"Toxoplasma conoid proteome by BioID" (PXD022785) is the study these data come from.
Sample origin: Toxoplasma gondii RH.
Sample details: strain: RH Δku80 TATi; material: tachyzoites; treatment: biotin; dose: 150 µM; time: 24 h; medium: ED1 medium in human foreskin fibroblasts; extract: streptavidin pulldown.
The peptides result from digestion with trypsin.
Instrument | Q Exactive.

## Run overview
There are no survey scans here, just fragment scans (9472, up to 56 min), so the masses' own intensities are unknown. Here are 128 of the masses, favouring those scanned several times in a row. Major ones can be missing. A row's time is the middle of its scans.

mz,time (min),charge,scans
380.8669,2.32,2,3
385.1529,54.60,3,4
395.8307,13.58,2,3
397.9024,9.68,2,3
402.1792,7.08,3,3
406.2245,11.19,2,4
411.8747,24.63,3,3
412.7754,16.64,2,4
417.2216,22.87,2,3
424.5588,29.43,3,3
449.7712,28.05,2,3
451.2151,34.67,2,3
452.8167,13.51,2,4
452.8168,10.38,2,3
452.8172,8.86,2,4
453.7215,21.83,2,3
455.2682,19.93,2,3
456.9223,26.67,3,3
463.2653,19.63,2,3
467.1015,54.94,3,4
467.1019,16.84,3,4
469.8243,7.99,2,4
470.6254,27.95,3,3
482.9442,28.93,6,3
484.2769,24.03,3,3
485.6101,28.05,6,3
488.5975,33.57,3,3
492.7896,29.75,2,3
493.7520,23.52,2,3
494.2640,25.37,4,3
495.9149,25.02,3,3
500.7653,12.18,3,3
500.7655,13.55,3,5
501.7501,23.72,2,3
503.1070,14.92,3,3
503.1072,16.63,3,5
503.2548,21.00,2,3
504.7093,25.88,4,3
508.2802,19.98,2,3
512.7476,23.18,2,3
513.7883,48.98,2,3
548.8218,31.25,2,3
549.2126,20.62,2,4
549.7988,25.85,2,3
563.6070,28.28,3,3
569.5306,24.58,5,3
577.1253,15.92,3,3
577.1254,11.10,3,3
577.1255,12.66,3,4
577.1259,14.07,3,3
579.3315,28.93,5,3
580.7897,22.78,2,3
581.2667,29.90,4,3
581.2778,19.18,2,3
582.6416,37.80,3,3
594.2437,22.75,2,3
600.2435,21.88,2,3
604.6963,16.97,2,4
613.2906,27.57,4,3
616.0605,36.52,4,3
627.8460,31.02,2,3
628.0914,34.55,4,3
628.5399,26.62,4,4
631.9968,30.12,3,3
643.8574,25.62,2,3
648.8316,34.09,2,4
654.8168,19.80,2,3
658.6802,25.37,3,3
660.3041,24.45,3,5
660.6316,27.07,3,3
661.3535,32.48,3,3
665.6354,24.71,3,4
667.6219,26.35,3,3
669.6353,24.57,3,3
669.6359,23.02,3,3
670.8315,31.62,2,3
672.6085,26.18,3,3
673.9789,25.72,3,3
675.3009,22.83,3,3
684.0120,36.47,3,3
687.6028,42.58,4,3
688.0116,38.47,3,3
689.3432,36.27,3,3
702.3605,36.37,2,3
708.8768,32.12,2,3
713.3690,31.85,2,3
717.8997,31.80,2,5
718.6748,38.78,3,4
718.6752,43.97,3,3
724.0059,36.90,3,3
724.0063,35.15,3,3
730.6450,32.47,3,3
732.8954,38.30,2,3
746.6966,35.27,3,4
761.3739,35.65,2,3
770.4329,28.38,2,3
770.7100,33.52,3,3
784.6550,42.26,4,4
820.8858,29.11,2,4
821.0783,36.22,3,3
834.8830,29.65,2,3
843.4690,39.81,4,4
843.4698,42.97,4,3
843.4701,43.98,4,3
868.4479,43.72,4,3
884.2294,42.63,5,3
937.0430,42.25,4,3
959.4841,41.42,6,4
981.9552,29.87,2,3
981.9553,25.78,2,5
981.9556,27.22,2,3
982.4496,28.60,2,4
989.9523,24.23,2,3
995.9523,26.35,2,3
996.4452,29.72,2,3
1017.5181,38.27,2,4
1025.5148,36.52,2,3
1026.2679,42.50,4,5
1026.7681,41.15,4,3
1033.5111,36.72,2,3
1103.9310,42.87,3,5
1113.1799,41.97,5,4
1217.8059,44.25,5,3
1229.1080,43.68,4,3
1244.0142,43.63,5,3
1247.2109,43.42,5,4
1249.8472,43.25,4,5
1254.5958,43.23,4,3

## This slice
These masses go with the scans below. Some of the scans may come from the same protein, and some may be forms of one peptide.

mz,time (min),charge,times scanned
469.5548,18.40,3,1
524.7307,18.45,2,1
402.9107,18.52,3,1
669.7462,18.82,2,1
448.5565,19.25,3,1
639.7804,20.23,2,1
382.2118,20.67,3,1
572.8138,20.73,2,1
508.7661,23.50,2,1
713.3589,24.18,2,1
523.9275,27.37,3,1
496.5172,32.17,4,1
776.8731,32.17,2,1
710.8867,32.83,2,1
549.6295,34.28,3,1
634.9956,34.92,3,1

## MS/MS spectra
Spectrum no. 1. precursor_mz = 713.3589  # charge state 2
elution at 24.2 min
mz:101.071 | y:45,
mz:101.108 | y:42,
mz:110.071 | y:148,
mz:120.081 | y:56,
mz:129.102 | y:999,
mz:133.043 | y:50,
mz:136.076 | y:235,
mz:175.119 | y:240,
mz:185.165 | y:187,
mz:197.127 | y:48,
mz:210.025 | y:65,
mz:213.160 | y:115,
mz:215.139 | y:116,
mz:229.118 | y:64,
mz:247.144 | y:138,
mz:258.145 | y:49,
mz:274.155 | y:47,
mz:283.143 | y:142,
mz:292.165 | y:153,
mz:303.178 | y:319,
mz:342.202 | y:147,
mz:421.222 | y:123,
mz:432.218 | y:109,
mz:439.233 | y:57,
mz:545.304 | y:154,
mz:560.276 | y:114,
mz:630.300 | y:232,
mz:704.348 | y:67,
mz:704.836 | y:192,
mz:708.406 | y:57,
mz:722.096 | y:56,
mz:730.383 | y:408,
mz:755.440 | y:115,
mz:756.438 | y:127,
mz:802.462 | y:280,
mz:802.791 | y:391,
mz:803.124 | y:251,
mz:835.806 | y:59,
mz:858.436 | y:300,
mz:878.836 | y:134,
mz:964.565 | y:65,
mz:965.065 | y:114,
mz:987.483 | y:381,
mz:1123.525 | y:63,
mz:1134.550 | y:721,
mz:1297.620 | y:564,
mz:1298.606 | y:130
Sequence: KYFEQGQLEQR - 0.99
Protein: protein-serine/threonine phosphatase (TGRH88_076460, A0A7J6K4D9)
Fragment annotation: 101.07 -> immonium Q | 101.11 -> a1 | 120.08 -> immonium F | 136.08 -> immonium Y | 175.12 -> y1 | 274.16 -> b2-H2O | 292.17 -> b2 | 303.18 -> y2 | 421.22 -> b3-H2O | 432.22 -> y3 | 439.23 -> b3 | 545.30 -> y4 | 704.35 -> parent-H2O++ | 704.84 -> parent-NH3++ | 730.38 -> y6 | 858.44 -> y7 | 987.48 -> y8 | 1134.55 -> y9 | 1297.62 -> y10

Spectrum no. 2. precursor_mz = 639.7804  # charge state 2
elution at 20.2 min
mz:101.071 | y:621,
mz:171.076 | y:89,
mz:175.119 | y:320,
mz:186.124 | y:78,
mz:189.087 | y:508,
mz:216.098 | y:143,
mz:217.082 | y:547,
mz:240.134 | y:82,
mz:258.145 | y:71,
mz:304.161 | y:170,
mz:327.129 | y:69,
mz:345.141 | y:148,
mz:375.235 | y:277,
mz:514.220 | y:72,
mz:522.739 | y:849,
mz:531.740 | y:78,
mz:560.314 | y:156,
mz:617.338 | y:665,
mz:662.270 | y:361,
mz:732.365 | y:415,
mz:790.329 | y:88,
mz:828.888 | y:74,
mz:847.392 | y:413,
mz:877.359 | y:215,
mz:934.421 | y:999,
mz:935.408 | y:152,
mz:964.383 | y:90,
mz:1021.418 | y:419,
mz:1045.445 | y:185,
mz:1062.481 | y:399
Sequence: SEQSDDGGQSLR - 0.99
Protein: Uncharacterized protein (TGVEG_204490, A0A125YI67)
Fragment annotation: 101.07 -> immonium Q | 175.12 -> y1 | 189.09 -> a2 | 216.10 -> internal QS | 217.08 -> b2 | 327.13 -> b3-H2O | 345.14 -> b3 | 375.24 -> y3 | 522.74 -> y10-H2O++ | 531.74 -> y10++ | 560.31 -> y5 | 617.34 -> y6 | 732.37 -> y7 | 847.39 -> y8 | 934.42 -> y9 | 1045.45 -> y10-NH3 | 1062.48 -> y10

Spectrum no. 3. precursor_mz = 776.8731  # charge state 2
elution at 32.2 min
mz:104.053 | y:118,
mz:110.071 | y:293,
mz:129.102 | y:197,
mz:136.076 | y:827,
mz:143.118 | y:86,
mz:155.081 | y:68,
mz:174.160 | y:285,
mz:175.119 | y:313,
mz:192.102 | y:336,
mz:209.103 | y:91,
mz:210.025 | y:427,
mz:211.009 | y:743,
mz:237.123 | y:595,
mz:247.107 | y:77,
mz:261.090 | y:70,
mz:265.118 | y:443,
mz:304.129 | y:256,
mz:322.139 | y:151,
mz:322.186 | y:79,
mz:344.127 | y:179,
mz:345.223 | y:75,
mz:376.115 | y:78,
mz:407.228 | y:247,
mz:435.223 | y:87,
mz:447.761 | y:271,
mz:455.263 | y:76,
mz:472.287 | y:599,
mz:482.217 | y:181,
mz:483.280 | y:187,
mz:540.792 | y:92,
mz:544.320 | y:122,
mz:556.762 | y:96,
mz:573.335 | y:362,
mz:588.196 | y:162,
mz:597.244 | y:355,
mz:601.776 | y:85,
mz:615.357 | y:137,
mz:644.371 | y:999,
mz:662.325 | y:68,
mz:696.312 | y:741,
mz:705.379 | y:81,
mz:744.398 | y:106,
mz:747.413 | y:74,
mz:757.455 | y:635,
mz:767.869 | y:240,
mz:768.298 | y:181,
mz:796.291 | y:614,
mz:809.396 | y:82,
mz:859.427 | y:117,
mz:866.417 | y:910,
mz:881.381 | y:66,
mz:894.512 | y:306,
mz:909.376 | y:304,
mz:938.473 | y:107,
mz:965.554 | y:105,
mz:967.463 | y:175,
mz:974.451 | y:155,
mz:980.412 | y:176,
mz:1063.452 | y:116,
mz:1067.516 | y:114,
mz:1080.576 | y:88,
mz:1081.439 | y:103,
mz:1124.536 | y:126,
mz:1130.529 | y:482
Sequence: (-17.03)-QTMEDAHIATPSLR - 0.99
Protein: protein-serine/threonine phosphatase (TGRH88_076460, A0A7J6K4D9)
Fragment annotation: 104.05 -> immonium M | 110.07 -> immonium H | 175.12 -> y1 | 322.19 -> internal AHI | 344.13 -> b3 | 376.12 -> internal MED | 447.76 -> y8++ | 455.26 -> y4-NH3 | 472.29 -> y4 | 483.28 -> y9++ | 540.79 -> y10++ | 573.34 -> y5 | 588.20 -> b5 | 644.37 -> y6 | 662.33 -> y12-NH3++ | 757.46 -> y7 | 767.87 -> parent-H2O++ | 768.30 -> a7 | 796.29 -> b7 | 881.38 -> a8 | 894.51 -> y8 | 909.38 -> b8 | 965.55 -> y9 | 980.41 -> b9 | 1063.45 -> b10-H2O | 1080.58 -> y10
Looks chimeric with: YRVENLYEGPMDDEAAQGIR, 3+, precursor 776.03. Ions: 345.22 -> y3 | 544.32 -> y5 | 615.36 -> y6 | 744.40 -> y7 | 859.43 -> y8 | 938.47 -> b7 | 974.45 -> y9 | 1067.52 -> b8 | 1124.54 -> b9

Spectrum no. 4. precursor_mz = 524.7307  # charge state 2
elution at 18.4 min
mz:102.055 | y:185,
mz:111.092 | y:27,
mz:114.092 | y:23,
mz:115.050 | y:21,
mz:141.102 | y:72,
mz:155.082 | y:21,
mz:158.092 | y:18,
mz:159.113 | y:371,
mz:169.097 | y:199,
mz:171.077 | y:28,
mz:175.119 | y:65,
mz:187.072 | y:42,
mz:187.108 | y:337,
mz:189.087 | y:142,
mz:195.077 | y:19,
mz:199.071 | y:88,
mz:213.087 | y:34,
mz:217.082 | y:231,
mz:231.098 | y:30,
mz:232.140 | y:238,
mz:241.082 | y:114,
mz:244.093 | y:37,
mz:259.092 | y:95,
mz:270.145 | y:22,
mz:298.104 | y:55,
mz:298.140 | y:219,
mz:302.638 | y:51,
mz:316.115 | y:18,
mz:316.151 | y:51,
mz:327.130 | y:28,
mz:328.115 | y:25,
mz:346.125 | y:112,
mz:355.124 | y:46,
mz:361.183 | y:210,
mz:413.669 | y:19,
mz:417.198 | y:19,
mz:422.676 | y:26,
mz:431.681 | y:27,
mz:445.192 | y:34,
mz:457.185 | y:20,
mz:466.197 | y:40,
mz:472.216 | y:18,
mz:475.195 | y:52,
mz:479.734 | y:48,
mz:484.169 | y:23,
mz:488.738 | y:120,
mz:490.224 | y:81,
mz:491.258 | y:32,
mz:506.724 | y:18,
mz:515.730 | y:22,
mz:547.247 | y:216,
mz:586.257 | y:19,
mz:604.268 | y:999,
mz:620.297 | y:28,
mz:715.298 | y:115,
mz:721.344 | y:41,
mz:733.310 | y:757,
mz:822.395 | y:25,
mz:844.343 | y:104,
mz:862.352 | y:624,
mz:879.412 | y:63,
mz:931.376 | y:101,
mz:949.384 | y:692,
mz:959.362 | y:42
Sequence: VSEEGGEEGR - 0.99
Protein: protein-serine/threonine phosphatase (TGRH88_076460, A0A7J6K4D9)
Fragment annotation: 102.06 -> immonium E | 115.05 -> internal GG | 158.09 -> y1-NH3 | 159.11 -> a2 | 169.10 -> b2-H2O | 175.12 -> y1 | 187.07 -> internal EG | 187.11 -> b2 | 189.09 -> internal SE-CO | 199.07 -> internal SE-H2O | 217.08 -> internal SE | 231.10 -> internal EE-CO | 232.14 -> y2 | 241.08 -> internal EE-H2O | 244.09 -> internal EGG | 259.09 -> internal EE | 298.10 -> internal EEG-H2O | 298.14 -> b3-H2O | 302.64 -> y6++ | 316.12 -> internal EEG | 316.15 -> b3 | 328.12 -> internal SEE-H2O | 346.13 -> internal SEE | 361.18 -> y3 | 417.20 -> a4 | 422.68 -> y8-H2O++ | 431.68 -> y8++ | 445.19 -> b4 | 472.22 -> y4-H2O | 475.20 -> y9++ | 490.22 -> y4 | 515.73 -> parent-H2O++ | 547.25 -> y5 | 586.26 -> y6-H2O | 604.27 -> y6 | 715.30 -> y7-H2O | 733.31 -> y7 | 844.34 -> y8-H2O | 862.35 -> y8 | 931.38 -> y9-H2O | 949.38 -> y9

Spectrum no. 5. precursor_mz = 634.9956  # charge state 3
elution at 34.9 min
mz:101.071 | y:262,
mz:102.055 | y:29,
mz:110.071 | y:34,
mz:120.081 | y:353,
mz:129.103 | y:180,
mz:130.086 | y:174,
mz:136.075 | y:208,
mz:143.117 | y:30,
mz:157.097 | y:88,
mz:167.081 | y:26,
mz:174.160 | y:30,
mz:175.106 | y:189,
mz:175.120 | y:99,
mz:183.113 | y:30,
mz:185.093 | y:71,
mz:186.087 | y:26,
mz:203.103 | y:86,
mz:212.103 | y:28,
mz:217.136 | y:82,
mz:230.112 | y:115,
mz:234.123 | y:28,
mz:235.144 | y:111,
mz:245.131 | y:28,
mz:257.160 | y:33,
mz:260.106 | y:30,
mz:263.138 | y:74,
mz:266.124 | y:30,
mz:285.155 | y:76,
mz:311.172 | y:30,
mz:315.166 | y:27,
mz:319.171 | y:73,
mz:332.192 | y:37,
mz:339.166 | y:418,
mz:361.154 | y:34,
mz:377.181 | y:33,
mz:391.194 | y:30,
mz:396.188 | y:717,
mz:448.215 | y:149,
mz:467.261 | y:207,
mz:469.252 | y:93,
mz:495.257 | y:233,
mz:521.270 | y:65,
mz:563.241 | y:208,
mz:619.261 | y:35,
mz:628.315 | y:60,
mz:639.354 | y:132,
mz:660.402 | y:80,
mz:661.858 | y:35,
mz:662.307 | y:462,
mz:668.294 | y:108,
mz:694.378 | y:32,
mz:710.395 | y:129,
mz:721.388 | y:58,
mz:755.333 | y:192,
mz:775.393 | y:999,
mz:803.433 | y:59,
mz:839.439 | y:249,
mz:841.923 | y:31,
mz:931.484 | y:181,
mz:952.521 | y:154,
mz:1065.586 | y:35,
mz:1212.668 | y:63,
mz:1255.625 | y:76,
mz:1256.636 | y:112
Sequence: TTQMTQFLIEAGLHQGK - 0.99
Protein: RNA helicase (BN1205_022010, B6KK38)
Fragment annotation: 101.07 -> immonium Q | 102.06 -> immonium E | 110.07 -> immonium H | 120.08 -> immonium F | 129.10 -> y1-H2O | 130.09 -> y1-NH3 | 175.11 -> a2 | 185.09 -> b2-H2O | 203.10 -> b2 | 315.17 -> y3-NH3 | 332.19 -> y3 | 361.15 -> internal TQM | 377.18 -> internal TQF | 469.25 -> y4 | 563.24 -> b5 | 639.35 -> y6 | 661.86 -> y12-H2O++ | 710.40 -> y7 | 721.39 -> y13++ | 839.44 -> y8 | 841.92 -> b15-NH3++ | 952.52 -> y9 | 1065.59 -> y10 | 1212.67 -> y11

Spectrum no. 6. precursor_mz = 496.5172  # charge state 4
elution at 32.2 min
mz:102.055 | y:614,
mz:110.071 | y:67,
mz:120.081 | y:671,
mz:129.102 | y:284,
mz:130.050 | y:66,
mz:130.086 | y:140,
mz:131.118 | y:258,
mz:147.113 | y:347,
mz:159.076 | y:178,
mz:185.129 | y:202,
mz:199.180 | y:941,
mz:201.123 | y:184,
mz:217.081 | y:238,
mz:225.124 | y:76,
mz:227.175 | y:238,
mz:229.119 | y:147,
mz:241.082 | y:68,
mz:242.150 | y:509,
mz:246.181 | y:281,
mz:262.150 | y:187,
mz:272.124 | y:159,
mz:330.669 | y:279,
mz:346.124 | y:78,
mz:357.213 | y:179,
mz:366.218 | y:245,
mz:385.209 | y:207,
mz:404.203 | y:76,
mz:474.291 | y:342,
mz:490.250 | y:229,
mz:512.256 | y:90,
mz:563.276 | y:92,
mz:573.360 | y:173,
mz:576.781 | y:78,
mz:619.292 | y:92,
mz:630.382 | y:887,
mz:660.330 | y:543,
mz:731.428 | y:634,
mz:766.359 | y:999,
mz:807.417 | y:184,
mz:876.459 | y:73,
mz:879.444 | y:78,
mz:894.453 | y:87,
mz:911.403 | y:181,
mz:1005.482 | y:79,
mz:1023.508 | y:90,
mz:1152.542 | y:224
Sequence: not identified

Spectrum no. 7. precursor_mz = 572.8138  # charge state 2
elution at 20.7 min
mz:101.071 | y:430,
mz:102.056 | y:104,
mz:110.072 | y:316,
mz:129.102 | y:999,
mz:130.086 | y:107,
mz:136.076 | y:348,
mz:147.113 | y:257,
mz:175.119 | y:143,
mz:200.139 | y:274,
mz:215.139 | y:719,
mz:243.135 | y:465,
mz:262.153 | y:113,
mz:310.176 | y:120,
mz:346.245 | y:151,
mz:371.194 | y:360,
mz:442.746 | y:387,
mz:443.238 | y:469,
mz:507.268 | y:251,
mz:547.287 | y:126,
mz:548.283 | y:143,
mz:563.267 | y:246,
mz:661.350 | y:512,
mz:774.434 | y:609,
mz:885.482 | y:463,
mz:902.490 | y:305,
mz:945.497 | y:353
Sequence: LEQIEADAKK - 0.99
Protein: protein-serine/threonine phosphatase (TGRH88_076460, A0A7J6K4D9)
Fragment annotation: 101.07 -> immonium Q | 102.06 -> immonium E | 129.10 -> y1-H2O | 130.09 -> y1-NH3 | 147.11 -> y1 | 200.14 -> internal AK | 215.14 -> a2 | 243.14 -> b2 | 346.25 -> y3 | 371.19 -> b3 | 442.75 -> y8-H2O++ | 443.24 -> y8-NH3++ | 507.27 -> y9-H2O++ | 661.35 -> y6 | 774.43 -> y7 | 885.48 -> y8-NH3 | 902.49 -> y8

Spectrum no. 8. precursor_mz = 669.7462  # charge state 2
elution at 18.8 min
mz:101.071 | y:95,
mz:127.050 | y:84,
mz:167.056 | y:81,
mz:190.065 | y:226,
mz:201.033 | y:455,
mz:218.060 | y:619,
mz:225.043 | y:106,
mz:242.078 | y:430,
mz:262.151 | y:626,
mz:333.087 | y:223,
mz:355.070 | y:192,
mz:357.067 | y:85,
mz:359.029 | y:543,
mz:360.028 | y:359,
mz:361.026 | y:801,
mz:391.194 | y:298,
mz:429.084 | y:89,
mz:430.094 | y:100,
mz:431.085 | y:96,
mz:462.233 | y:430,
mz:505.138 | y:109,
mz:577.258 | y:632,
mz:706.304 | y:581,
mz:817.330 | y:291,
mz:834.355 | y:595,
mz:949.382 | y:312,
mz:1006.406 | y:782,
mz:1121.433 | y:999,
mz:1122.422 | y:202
Sequence: GC(+57.02)DGDQEDAESR - 0.99
Protein: Uncharacterized protein (TGVEG_204490, A0A125YI67)
Fragment annotation: 101.07 -> immonium Q | 190.07 -> a2 | 218.06 -> b2 | 262.15 -> y2 | 333.09 -> b3 | 391.19 -> y3 | 462.23 -> y4 | 505.14 -> b5 | 577.26 -> y5 | 706.30 -> y6 | 817.33 -> y7-NH3 | 834.36 -> y7 | 949.38 -> y8 | 1006.41 -> y9 | 1121.43 -> y10

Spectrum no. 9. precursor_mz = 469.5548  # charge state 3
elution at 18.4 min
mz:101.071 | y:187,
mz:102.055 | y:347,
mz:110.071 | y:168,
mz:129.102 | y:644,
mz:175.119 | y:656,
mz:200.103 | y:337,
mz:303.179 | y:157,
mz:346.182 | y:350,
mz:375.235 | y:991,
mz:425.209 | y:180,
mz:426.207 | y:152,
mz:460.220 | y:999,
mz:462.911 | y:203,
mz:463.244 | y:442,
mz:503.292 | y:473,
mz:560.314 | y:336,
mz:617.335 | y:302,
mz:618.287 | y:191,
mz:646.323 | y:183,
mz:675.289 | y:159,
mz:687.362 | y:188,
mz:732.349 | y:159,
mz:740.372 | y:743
Compared with scan 2, the neutral mass is about 128.10 Da heavier. Shared peaks include that scan's y1, y3, y5 and y6.
Sequence: KSEQSDDGGQSLR - 0.99
Protein: Uncharacterized protein (TGVEG_204490, A0A125YI67)
Fragment annotation: 101.07 -> immonium Q | 102.06 -> immonium E | 175.12 -> y1 | 375.24 -> y3 | 503.29 -> y4 | 560.31 -> y5 | 617.34 -> y6 | 675.29 -> b6

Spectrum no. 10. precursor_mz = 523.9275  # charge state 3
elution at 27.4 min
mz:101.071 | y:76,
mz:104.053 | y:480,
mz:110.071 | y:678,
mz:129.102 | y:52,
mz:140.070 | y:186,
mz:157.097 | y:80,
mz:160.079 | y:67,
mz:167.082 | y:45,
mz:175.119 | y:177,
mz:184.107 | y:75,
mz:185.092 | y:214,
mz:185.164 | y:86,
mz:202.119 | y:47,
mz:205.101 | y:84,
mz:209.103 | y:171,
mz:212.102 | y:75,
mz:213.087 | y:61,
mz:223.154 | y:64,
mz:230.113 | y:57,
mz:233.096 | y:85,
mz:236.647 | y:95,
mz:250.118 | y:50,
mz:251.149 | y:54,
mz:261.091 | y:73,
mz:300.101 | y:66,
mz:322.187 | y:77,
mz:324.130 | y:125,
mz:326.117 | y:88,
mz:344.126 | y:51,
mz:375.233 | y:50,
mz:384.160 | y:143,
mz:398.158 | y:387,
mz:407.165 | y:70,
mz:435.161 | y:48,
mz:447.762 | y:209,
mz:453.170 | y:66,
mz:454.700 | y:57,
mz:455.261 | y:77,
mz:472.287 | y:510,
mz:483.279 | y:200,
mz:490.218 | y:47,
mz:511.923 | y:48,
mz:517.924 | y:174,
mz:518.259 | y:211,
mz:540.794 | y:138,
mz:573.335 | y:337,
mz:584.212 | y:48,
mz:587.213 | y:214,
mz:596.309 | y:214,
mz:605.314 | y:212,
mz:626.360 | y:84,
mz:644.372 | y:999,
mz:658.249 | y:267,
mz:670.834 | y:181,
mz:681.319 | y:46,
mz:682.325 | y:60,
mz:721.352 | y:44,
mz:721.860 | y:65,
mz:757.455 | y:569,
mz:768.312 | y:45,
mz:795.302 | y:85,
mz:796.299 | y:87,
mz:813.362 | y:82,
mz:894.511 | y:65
Compared with scan 3, the neutral mass is about 17.03 Da heavier. The peaks in common include that scan's y4, y5, y6, y7, y8, y8++, y9++ and y10++.
Sequence: QTMEDAHIATPSLR - 0.99
Protein: protein-serine/threonine phosphatase (TGRH88_076460, A0A7J6K4D9)
Fragment annotation: 101.07 -> a1 | 104.05 -> immonium M | 110.07 -> immonium H | 157.10 -> internal PS-CO | 167.08 -> internal PS-H2O | 175.12 -> y1 | 185.09 -> internal PS | 202.12 -> a2 | 205.10 -> internal TM-CO | 209.10 -> internal AH | 212.10 -> b2-H2O | 213.09 -> b2-NH3 | 223.15 -> internal HI-CO | 230.11 -> b2 | 233.10 -> internal TM | 236.65 -> y4++ | 251.15 -> internal HI | 261.09 -> internal ME | 322.19 -> internal AHI | 324.13 -> internal DAH | 344.13 -> b3-NH3 | 375.23 -> y3 | 398.16 -> b7-H2O++ | 407.17 -> b7++ | 447.76 -> y8++ | 453.17 -> internal EDAH | 454.70 -> b8-H2O++ | 455.26 -> y4-NH3 | 472.29 -> y4 | 483.28 -> y9++ | 490.22 -> b9-H2O++ | 517.92 -> parent-H2O+++ | 518.26 -> parent-H2O+++ isotope | 540.79 -> y10++ | 573.34 -> y5 | 587.21 -> b5-H2O | 596.31 -> y11-H2O++ | 605.31 -> y11++ | 626.36 -> y6-H2O | 644.37 -> y6 | 658.25 -> b6-H2O | 670.83 -> y12++ | 721.35 -> y13++ | 721.86 -> y13++ isotope | 757.46 -> y7 | 795.30 -> b7-H2O | 796.30 -> b7-NH3 | 894.51 -> y8

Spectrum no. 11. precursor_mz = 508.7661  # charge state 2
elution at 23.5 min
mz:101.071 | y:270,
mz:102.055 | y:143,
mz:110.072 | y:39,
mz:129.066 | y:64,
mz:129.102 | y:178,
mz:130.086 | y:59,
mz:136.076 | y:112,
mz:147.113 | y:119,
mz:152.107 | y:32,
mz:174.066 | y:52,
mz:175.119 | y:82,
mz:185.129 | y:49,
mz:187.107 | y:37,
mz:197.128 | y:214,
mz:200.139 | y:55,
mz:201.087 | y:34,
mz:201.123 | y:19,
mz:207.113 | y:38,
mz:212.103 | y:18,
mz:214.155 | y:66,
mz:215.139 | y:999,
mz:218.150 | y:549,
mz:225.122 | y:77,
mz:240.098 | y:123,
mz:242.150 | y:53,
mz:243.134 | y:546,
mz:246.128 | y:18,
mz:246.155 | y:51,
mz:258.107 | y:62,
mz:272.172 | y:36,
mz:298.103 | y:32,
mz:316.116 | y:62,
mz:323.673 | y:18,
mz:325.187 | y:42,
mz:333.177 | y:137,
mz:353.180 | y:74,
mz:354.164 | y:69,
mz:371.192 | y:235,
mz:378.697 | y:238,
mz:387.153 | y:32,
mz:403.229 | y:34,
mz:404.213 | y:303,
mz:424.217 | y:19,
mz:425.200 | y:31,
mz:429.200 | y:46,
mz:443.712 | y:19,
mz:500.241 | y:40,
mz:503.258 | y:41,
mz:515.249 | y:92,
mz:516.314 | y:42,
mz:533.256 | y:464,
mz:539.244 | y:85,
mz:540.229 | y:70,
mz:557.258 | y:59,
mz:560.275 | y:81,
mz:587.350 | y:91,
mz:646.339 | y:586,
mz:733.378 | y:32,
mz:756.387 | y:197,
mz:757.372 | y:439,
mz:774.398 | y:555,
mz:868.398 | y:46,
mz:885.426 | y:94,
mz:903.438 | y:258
Against scan 7, the neutral mass is about 128.10 Da lighter. The peaks in common include that scan's b2, b3 and y1. Moved by the same mass: scan 7's y3 to 218.15 (y2 here), y6 to 533.26 (y5 here), y7 to 646.34 (y6 here), y8 to 774.40 (y7 here).
Sequence: LEQIEADAK - 0.99
Protein: protein-serine/threonine phosphatase (TGRH88_076460, A0A7J6K4D9)
Fragment annotation: 101.07 -> immonium Q | 102.06 -> immonium E | 129.10 -> y1-H2O | 130.09 -> y1-NH3 | 147.11 -> y1 | 200.14 -> y2-H2O | 201.09 -> internal EA | 201.12 -> y2-NH3 | 214.16 -> internal QI-CO | 215.14 -> a2 | 218.15 -> y2 | 225.12 -> b2-H2O | 240.10 -> internal EQ-H2O | 242.15 -> internal QI | 243.13 -> b2 | 258.11 -> internal EQ | 298.10 -> internal EAD-H2O | 316.12 -> internal EAD | 323.67 -> y6++ | 333.18 -> y3 | 353.18 -> b3-H2O | 354.16 -> b3-NH3 | 371.19 -> b3 | 378.70 -> y7-H2O++ | 387.15 -> internal EADA | 404.21 -> y4 | 429.20 -> internal IEAD | 443.71 -> y8-NH3++ | 515.25 -> y5-H2O | 533.26 -> y5 | 646.34 -> y6 | 756.39 -> y7-H2O | 757.37 -> y7-NH3 | 774.40 -> y7 | 885.43 -> y8-H2O | 903.44 -> y8

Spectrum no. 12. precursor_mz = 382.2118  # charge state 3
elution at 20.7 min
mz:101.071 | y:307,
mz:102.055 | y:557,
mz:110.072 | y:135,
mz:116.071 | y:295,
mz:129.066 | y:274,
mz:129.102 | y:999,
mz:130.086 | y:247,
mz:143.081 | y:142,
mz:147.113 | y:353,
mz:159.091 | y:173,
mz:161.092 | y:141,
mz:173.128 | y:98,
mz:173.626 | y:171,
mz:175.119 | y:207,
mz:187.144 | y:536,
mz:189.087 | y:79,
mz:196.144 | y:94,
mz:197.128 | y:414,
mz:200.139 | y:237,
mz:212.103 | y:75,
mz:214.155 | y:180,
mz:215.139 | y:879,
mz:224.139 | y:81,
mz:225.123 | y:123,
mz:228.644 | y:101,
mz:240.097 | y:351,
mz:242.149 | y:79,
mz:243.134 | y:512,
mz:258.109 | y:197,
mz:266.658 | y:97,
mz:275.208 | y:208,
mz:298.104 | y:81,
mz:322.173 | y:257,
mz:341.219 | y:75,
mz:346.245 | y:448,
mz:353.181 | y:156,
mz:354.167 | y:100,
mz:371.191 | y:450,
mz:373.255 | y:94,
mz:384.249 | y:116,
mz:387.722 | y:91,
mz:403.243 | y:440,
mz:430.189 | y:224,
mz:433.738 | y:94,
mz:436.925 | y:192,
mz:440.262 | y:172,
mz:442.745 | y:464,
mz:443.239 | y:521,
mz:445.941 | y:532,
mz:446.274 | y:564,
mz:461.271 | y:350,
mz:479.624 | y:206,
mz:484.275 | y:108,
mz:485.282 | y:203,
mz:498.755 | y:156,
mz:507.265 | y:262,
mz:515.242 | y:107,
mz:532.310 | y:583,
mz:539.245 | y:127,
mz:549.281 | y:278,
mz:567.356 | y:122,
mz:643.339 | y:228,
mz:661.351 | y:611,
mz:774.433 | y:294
The same neutral mass as scan 7, in a different charge state and at about the same time. Shared peaks include scan 7's b2, b3, y1, y3, y6 and y7.
Sequence: LEQIEADAKK - 0.99
Protein: protein-serine/threonine phosphatase (TGRH88_076460, A0A7J6K4D9)
Fragment annotation: 101.07 -> immonium Q | 102.06 -> immonium E | 129.10 -> y1-H2O | 130.09 -> y1-NH3 | 147.11 -> y1 | 173.63 -> y3++ | 200.14 -> internal AK | 214.16 -> internal QI-CO | 215.14 -> a2 | 225.12 -> b2-H2O | 240.10 -> internal EQ-H2O | 242.15 -> internal QI | 243.13 -> b2 | 258.11 -> internal EQ | 266.66 -> y5++ | 275.21 -> y2 | 322.17 -> y6-H2O++ | 346.25 -> y3 | 353.18 -> b3-H2O | 354.17 -> b3-NH3 | 371.19 -> b3 | 387.72 -> y7++ | 442.75 -> y8-H2O++ | 443.24 -> y8-NH3++ | 461.27 -> y4 | 484.28 -> b4 | 507.27 -> y9-H2O++ | 532.31 -> y5 | 643.34 -> y6-H2O | 661.35 -> y6 | 774.43 -> y7

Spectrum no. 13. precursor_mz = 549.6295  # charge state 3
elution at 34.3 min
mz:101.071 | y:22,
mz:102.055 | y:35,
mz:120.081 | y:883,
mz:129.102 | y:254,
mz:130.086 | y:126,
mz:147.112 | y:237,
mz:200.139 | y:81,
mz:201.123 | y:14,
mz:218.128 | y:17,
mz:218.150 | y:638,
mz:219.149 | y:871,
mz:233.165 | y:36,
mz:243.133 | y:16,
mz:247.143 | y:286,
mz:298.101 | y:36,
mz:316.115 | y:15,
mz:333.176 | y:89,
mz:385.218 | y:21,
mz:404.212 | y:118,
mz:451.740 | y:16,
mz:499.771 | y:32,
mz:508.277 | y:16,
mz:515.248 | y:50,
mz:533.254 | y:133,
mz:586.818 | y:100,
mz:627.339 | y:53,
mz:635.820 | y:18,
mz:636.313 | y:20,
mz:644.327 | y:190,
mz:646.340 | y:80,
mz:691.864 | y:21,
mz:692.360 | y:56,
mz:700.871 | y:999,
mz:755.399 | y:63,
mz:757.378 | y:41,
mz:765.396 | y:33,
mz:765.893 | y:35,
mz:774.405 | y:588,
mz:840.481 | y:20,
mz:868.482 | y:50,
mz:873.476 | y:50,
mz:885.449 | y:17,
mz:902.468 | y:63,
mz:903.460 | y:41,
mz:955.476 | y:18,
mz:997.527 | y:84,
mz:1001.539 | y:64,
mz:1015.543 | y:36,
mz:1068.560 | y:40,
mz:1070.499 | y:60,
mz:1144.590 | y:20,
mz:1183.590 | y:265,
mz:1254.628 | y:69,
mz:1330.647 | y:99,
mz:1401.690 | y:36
Compared with scan 11, this peptide measures about 630.35 Da heavier. Recurring here: scan 11's y1, y2, y3, y4, y5, y6 and y7. Shifted by that mass: that scan's b2 to 873.48 (b7 here), b3 to 1001.54 (b8 here).
Sequence: VFLDRLEQIEADAK - 0.99
Protein: protein-serine/threonine phosphatase (TGRH88_076460, A0A7J6K4D9)
Fragment annotation: 101.07 -> immonium Q | 102.06 -> immonium E | 120.08 -> immonium F | 129.10 -> y1-H2O | 130.09 -> y1-NH3 | 147.11 -> y1 | 200.14 -> y2-H2O | 201.12 -> y2-NH3 | 218.15 -> y2 | 219.15 -> a2 | 243.13 -> internal LE | 247.14 -> b2 | 298.10 -> internal EAD-H2O | 316.12 -> internal EAD | 333.18 -> y3 | 385.22 -> internal LDR | 404.21 -> y4 | 515.25 -> y5-H2O | 533.25 -> y5 | 586.82 -> y10++ | 635.82 -> y11-NH3++ | 644.33 -> y11++ | 646.34 -> y6 | 691.86 -> y12-H2O++ | 692.36 -> y12-NH3++ | 700.87 -> y12++ | 757.38 -> y7-NH3 | 765.40 -> y13-H2O++ | 765.89 -> y13-NH3++ | 774.41 -> y7 | 873.48 -> b7 | 1001.54 -> b8

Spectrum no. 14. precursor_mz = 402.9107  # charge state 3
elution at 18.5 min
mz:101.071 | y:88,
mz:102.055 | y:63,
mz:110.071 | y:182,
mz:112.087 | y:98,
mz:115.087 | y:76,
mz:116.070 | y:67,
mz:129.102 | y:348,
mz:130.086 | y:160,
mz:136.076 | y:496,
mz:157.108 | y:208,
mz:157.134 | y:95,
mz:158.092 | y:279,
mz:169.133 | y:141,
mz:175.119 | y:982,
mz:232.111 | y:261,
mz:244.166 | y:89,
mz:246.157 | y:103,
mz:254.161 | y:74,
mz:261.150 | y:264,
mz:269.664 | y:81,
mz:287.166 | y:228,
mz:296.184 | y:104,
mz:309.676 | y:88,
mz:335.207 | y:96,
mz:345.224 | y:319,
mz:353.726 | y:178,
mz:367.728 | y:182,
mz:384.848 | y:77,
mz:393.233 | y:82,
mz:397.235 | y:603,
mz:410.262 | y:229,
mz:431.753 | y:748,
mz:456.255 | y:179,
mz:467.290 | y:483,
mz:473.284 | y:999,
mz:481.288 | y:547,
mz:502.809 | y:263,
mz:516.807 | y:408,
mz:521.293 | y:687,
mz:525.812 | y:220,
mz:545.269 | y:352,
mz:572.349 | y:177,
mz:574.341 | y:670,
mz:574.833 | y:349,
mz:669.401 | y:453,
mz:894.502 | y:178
Sequence: RRPQPVQVAR - 0.99
Protein: Rhoptry kinase family protein ROP11 (Incomplete catalytic triad) (BN1205_068600, B9Q8A9)
Fragment annotation: 101.07 -> immonium Q | 112.09 -> immonium R-NH3 | 157.11 -> b2++ | 158.09 -> y1-NH3 | 175.12 -> y1 | 246.16 -> y2 | 254.16 -> internal RP | 261.15 -> b4-NH3++ | 269.66 -> b4++ | 296.18 -> b2-NH3 | 309.68 -> b5-NH3++ | 335.21 -> y6++ | 345.22 -> y3 | 367.73 -> b6++ | 393.23 -> b3-NH3 | 397.24 -> parent-NH3+++ | 410.26 -> b3 | 431.75 -> b7++ | 456.26 -> y4-NH3 | 473.28 -> y4 | 481.29 -> b8++ | 516.81 -> b9++ | 521.29 -> b4-NH3 | 525.81 -> y9++ | 572.35 -> y5 | 669.40 -> y6

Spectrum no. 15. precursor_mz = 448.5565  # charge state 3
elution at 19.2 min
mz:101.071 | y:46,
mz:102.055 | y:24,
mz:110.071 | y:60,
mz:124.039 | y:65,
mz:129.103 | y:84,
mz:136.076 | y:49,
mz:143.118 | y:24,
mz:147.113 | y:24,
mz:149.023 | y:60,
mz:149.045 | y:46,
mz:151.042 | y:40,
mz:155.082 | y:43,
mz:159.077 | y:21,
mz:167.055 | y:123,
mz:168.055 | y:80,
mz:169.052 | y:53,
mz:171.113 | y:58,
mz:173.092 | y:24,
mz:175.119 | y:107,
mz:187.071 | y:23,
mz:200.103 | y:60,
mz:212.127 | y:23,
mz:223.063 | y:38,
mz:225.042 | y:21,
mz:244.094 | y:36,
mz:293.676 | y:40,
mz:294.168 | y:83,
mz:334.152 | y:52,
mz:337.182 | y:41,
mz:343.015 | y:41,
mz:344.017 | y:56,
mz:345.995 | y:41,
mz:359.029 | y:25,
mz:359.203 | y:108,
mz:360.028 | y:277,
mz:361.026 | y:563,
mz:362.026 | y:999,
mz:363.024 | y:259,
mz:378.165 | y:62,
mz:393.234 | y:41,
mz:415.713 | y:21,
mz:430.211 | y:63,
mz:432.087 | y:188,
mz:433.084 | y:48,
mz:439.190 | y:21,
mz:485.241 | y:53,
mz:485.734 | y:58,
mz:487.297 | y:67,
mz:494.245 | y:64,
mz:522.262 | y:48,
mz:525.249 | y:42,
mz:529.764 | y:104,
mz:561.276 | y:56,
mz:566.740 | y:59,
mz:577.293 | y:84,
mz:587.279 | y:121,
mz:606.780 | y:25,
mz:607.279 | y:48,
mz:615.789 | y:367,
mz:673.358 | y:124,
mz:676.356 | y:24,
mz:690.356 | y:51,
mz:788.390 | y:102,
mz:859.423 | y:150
Sequence: IGDAQADGEKPSR - 0.99
Protein: TPR domain-containing protein (BN1205_079020, B6KAM8)
Fragment annotation: 101.07 -> immonium Q | 102.06 -> immonium E | 143.12 -> a2 | 171.11 -> b2 | 175.12 -> y1 | 244.09 -> internal GDA | 337.18 -> y6++ | 359.20 -> y3 | 430.21 -> y8++ | 485.24 -> b5 | 485.73 -> y9-NH3++ | 487.30 -> y4 | 494.25 -> y9++ | 529.76 -> y10++ | 587.28 -> y11++ | 606.78 -> y12-H2O++ | 607.28 -> y12-NH3++ | 615.79 -> y12++ | 673.36 -> y6 | 788.39 -> y7 | 859.42 -> y8

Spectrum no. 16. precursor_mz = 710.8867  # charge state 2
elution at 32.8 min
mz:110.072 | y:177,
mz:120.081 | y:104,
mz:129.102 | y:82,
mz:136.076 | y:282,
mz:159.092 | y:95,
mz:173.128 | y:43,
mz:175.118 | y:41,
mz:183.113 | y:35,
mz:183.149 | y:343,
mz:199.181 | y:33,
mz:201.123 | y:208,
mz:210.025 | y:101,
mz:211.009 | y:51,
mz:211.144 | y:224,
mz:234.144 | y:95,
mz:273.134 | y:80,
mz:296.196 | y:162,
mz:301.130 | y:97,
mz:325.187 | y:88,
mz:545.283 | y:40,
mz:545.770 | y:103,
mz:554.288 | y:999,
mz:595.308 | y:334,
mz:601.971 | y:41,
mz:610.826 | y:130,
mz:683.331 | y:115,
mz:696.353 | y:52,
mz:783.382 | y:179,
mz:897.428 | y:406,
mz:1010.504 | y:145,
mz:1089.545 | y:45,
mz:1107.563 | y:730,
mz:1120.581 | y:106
Sequence: LSIPLNSTPYTSK - 0.99
Protein: RNA helicase (BN1205_022010, B6KK38)
Fragment annotation: 129.10 -> y1-H2O | 136.08 -> immonium Y | 173.13 -> a2 | 183.11 -> b2-H2O | 183.15 -> internal IP-CO | 201.12 -> b2 | 211.14 -> internal IP | 234.14 -> y2 | 296.20 -> b3-H2O | 325.19 -> internal PLN | 545.28 -> y10-H2O++ | 545.77 -> y10-NH3++ | 554.29 -> y10++ | 595.31 -> y5 | 610.83 -> y11++ | 696.35 -> y6 | 783.38 -> y7 | 897.43 -> y8 | 1010.50 -> y9 | 1089.55 -> y10-H2O | 1107.56 -> y10

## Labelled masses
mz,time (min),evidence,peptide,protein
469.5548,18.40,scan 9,KSEQSDDGGQSLR,Uncharacterized protein (A0A125YI67)
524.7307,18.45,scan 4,VSEEGGEEGR,protein-serine/threonine phosphatase (A0A7J6K4D9)
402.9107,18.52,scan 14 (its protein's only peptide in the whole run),RRPQPVQVAR,Rhoptry kinase family protein ROP11 (Incomplete catalytic triad) (B9Q8A9) (rests on one peptide)
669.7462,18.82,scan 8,GC(+57.02)DGDQEDAESR,Uncharacterized protein (A0A125YI67)
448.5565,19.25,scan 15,IGDAQADGEKPSR,TPR domain-containing protein (B6KAM8)
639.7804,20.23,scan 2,SEQSDDGGQSLR,Uncharacterized protein (A0A125YI67)
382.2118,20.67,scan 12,LEQIEADAKK,protein-serine/threonine phosphatase (A0A7J6K4D9)
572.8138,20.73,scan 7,LEQIEADAKK,protein-serine/threonine phosphatase (A0A7J6K4D9)
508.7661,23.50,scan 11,LEQIEADAK,protein-serine/threonine phosphatase (A0A7J6K4D9)
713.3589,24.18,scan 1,KYFEQGQLEQR,protein-serine/threonine phosphatase (A0A7J6K4D9)
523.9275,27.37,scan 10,QTMEDAHIATPSLR,protein-serine/threonine phosphatase (A0A7J6K4D9)
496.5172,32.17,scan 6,unknown,-
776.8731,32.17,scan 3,(-17.03)-QTMEDAHIATPSLR,protein-serine/threonine phosphatase (A0A7J6K4D9)
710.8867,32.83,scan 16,LSIPLNSTPYTSK,RNA helicase (B6KK38)
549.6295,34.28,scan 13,VFLDRLEQIEADAK,protein-serine/threonine phosphatase (A0A7J6K4D9)
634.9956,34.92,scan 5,TTQMTQFLIEAGLHQGK,RNA helicase (B6KK38)

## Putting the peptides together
- Scans 1, 3, 4, 7, 10, 11, 12 and 13: 6 peptides of protein-serine/threonine phosphatase (TGRH88_076460, A0A7J6K4D9). These scans cover residues 13-22, 37-50, 107-121 and 175-185 of its 547 residues.
- Scans 2, 8 and 9: 3 peptides of Uncharacterized protein (TGVEG_204490, A0A125YI67). These scans cover residues 232-243 and 252-264 of its 272 residues.
- Scans 5 and 16: 2 peptides of RNA helicase (BN1205_022010, B6KK38). These scans cover residues 154-170 and 659-671 of its 801 residues.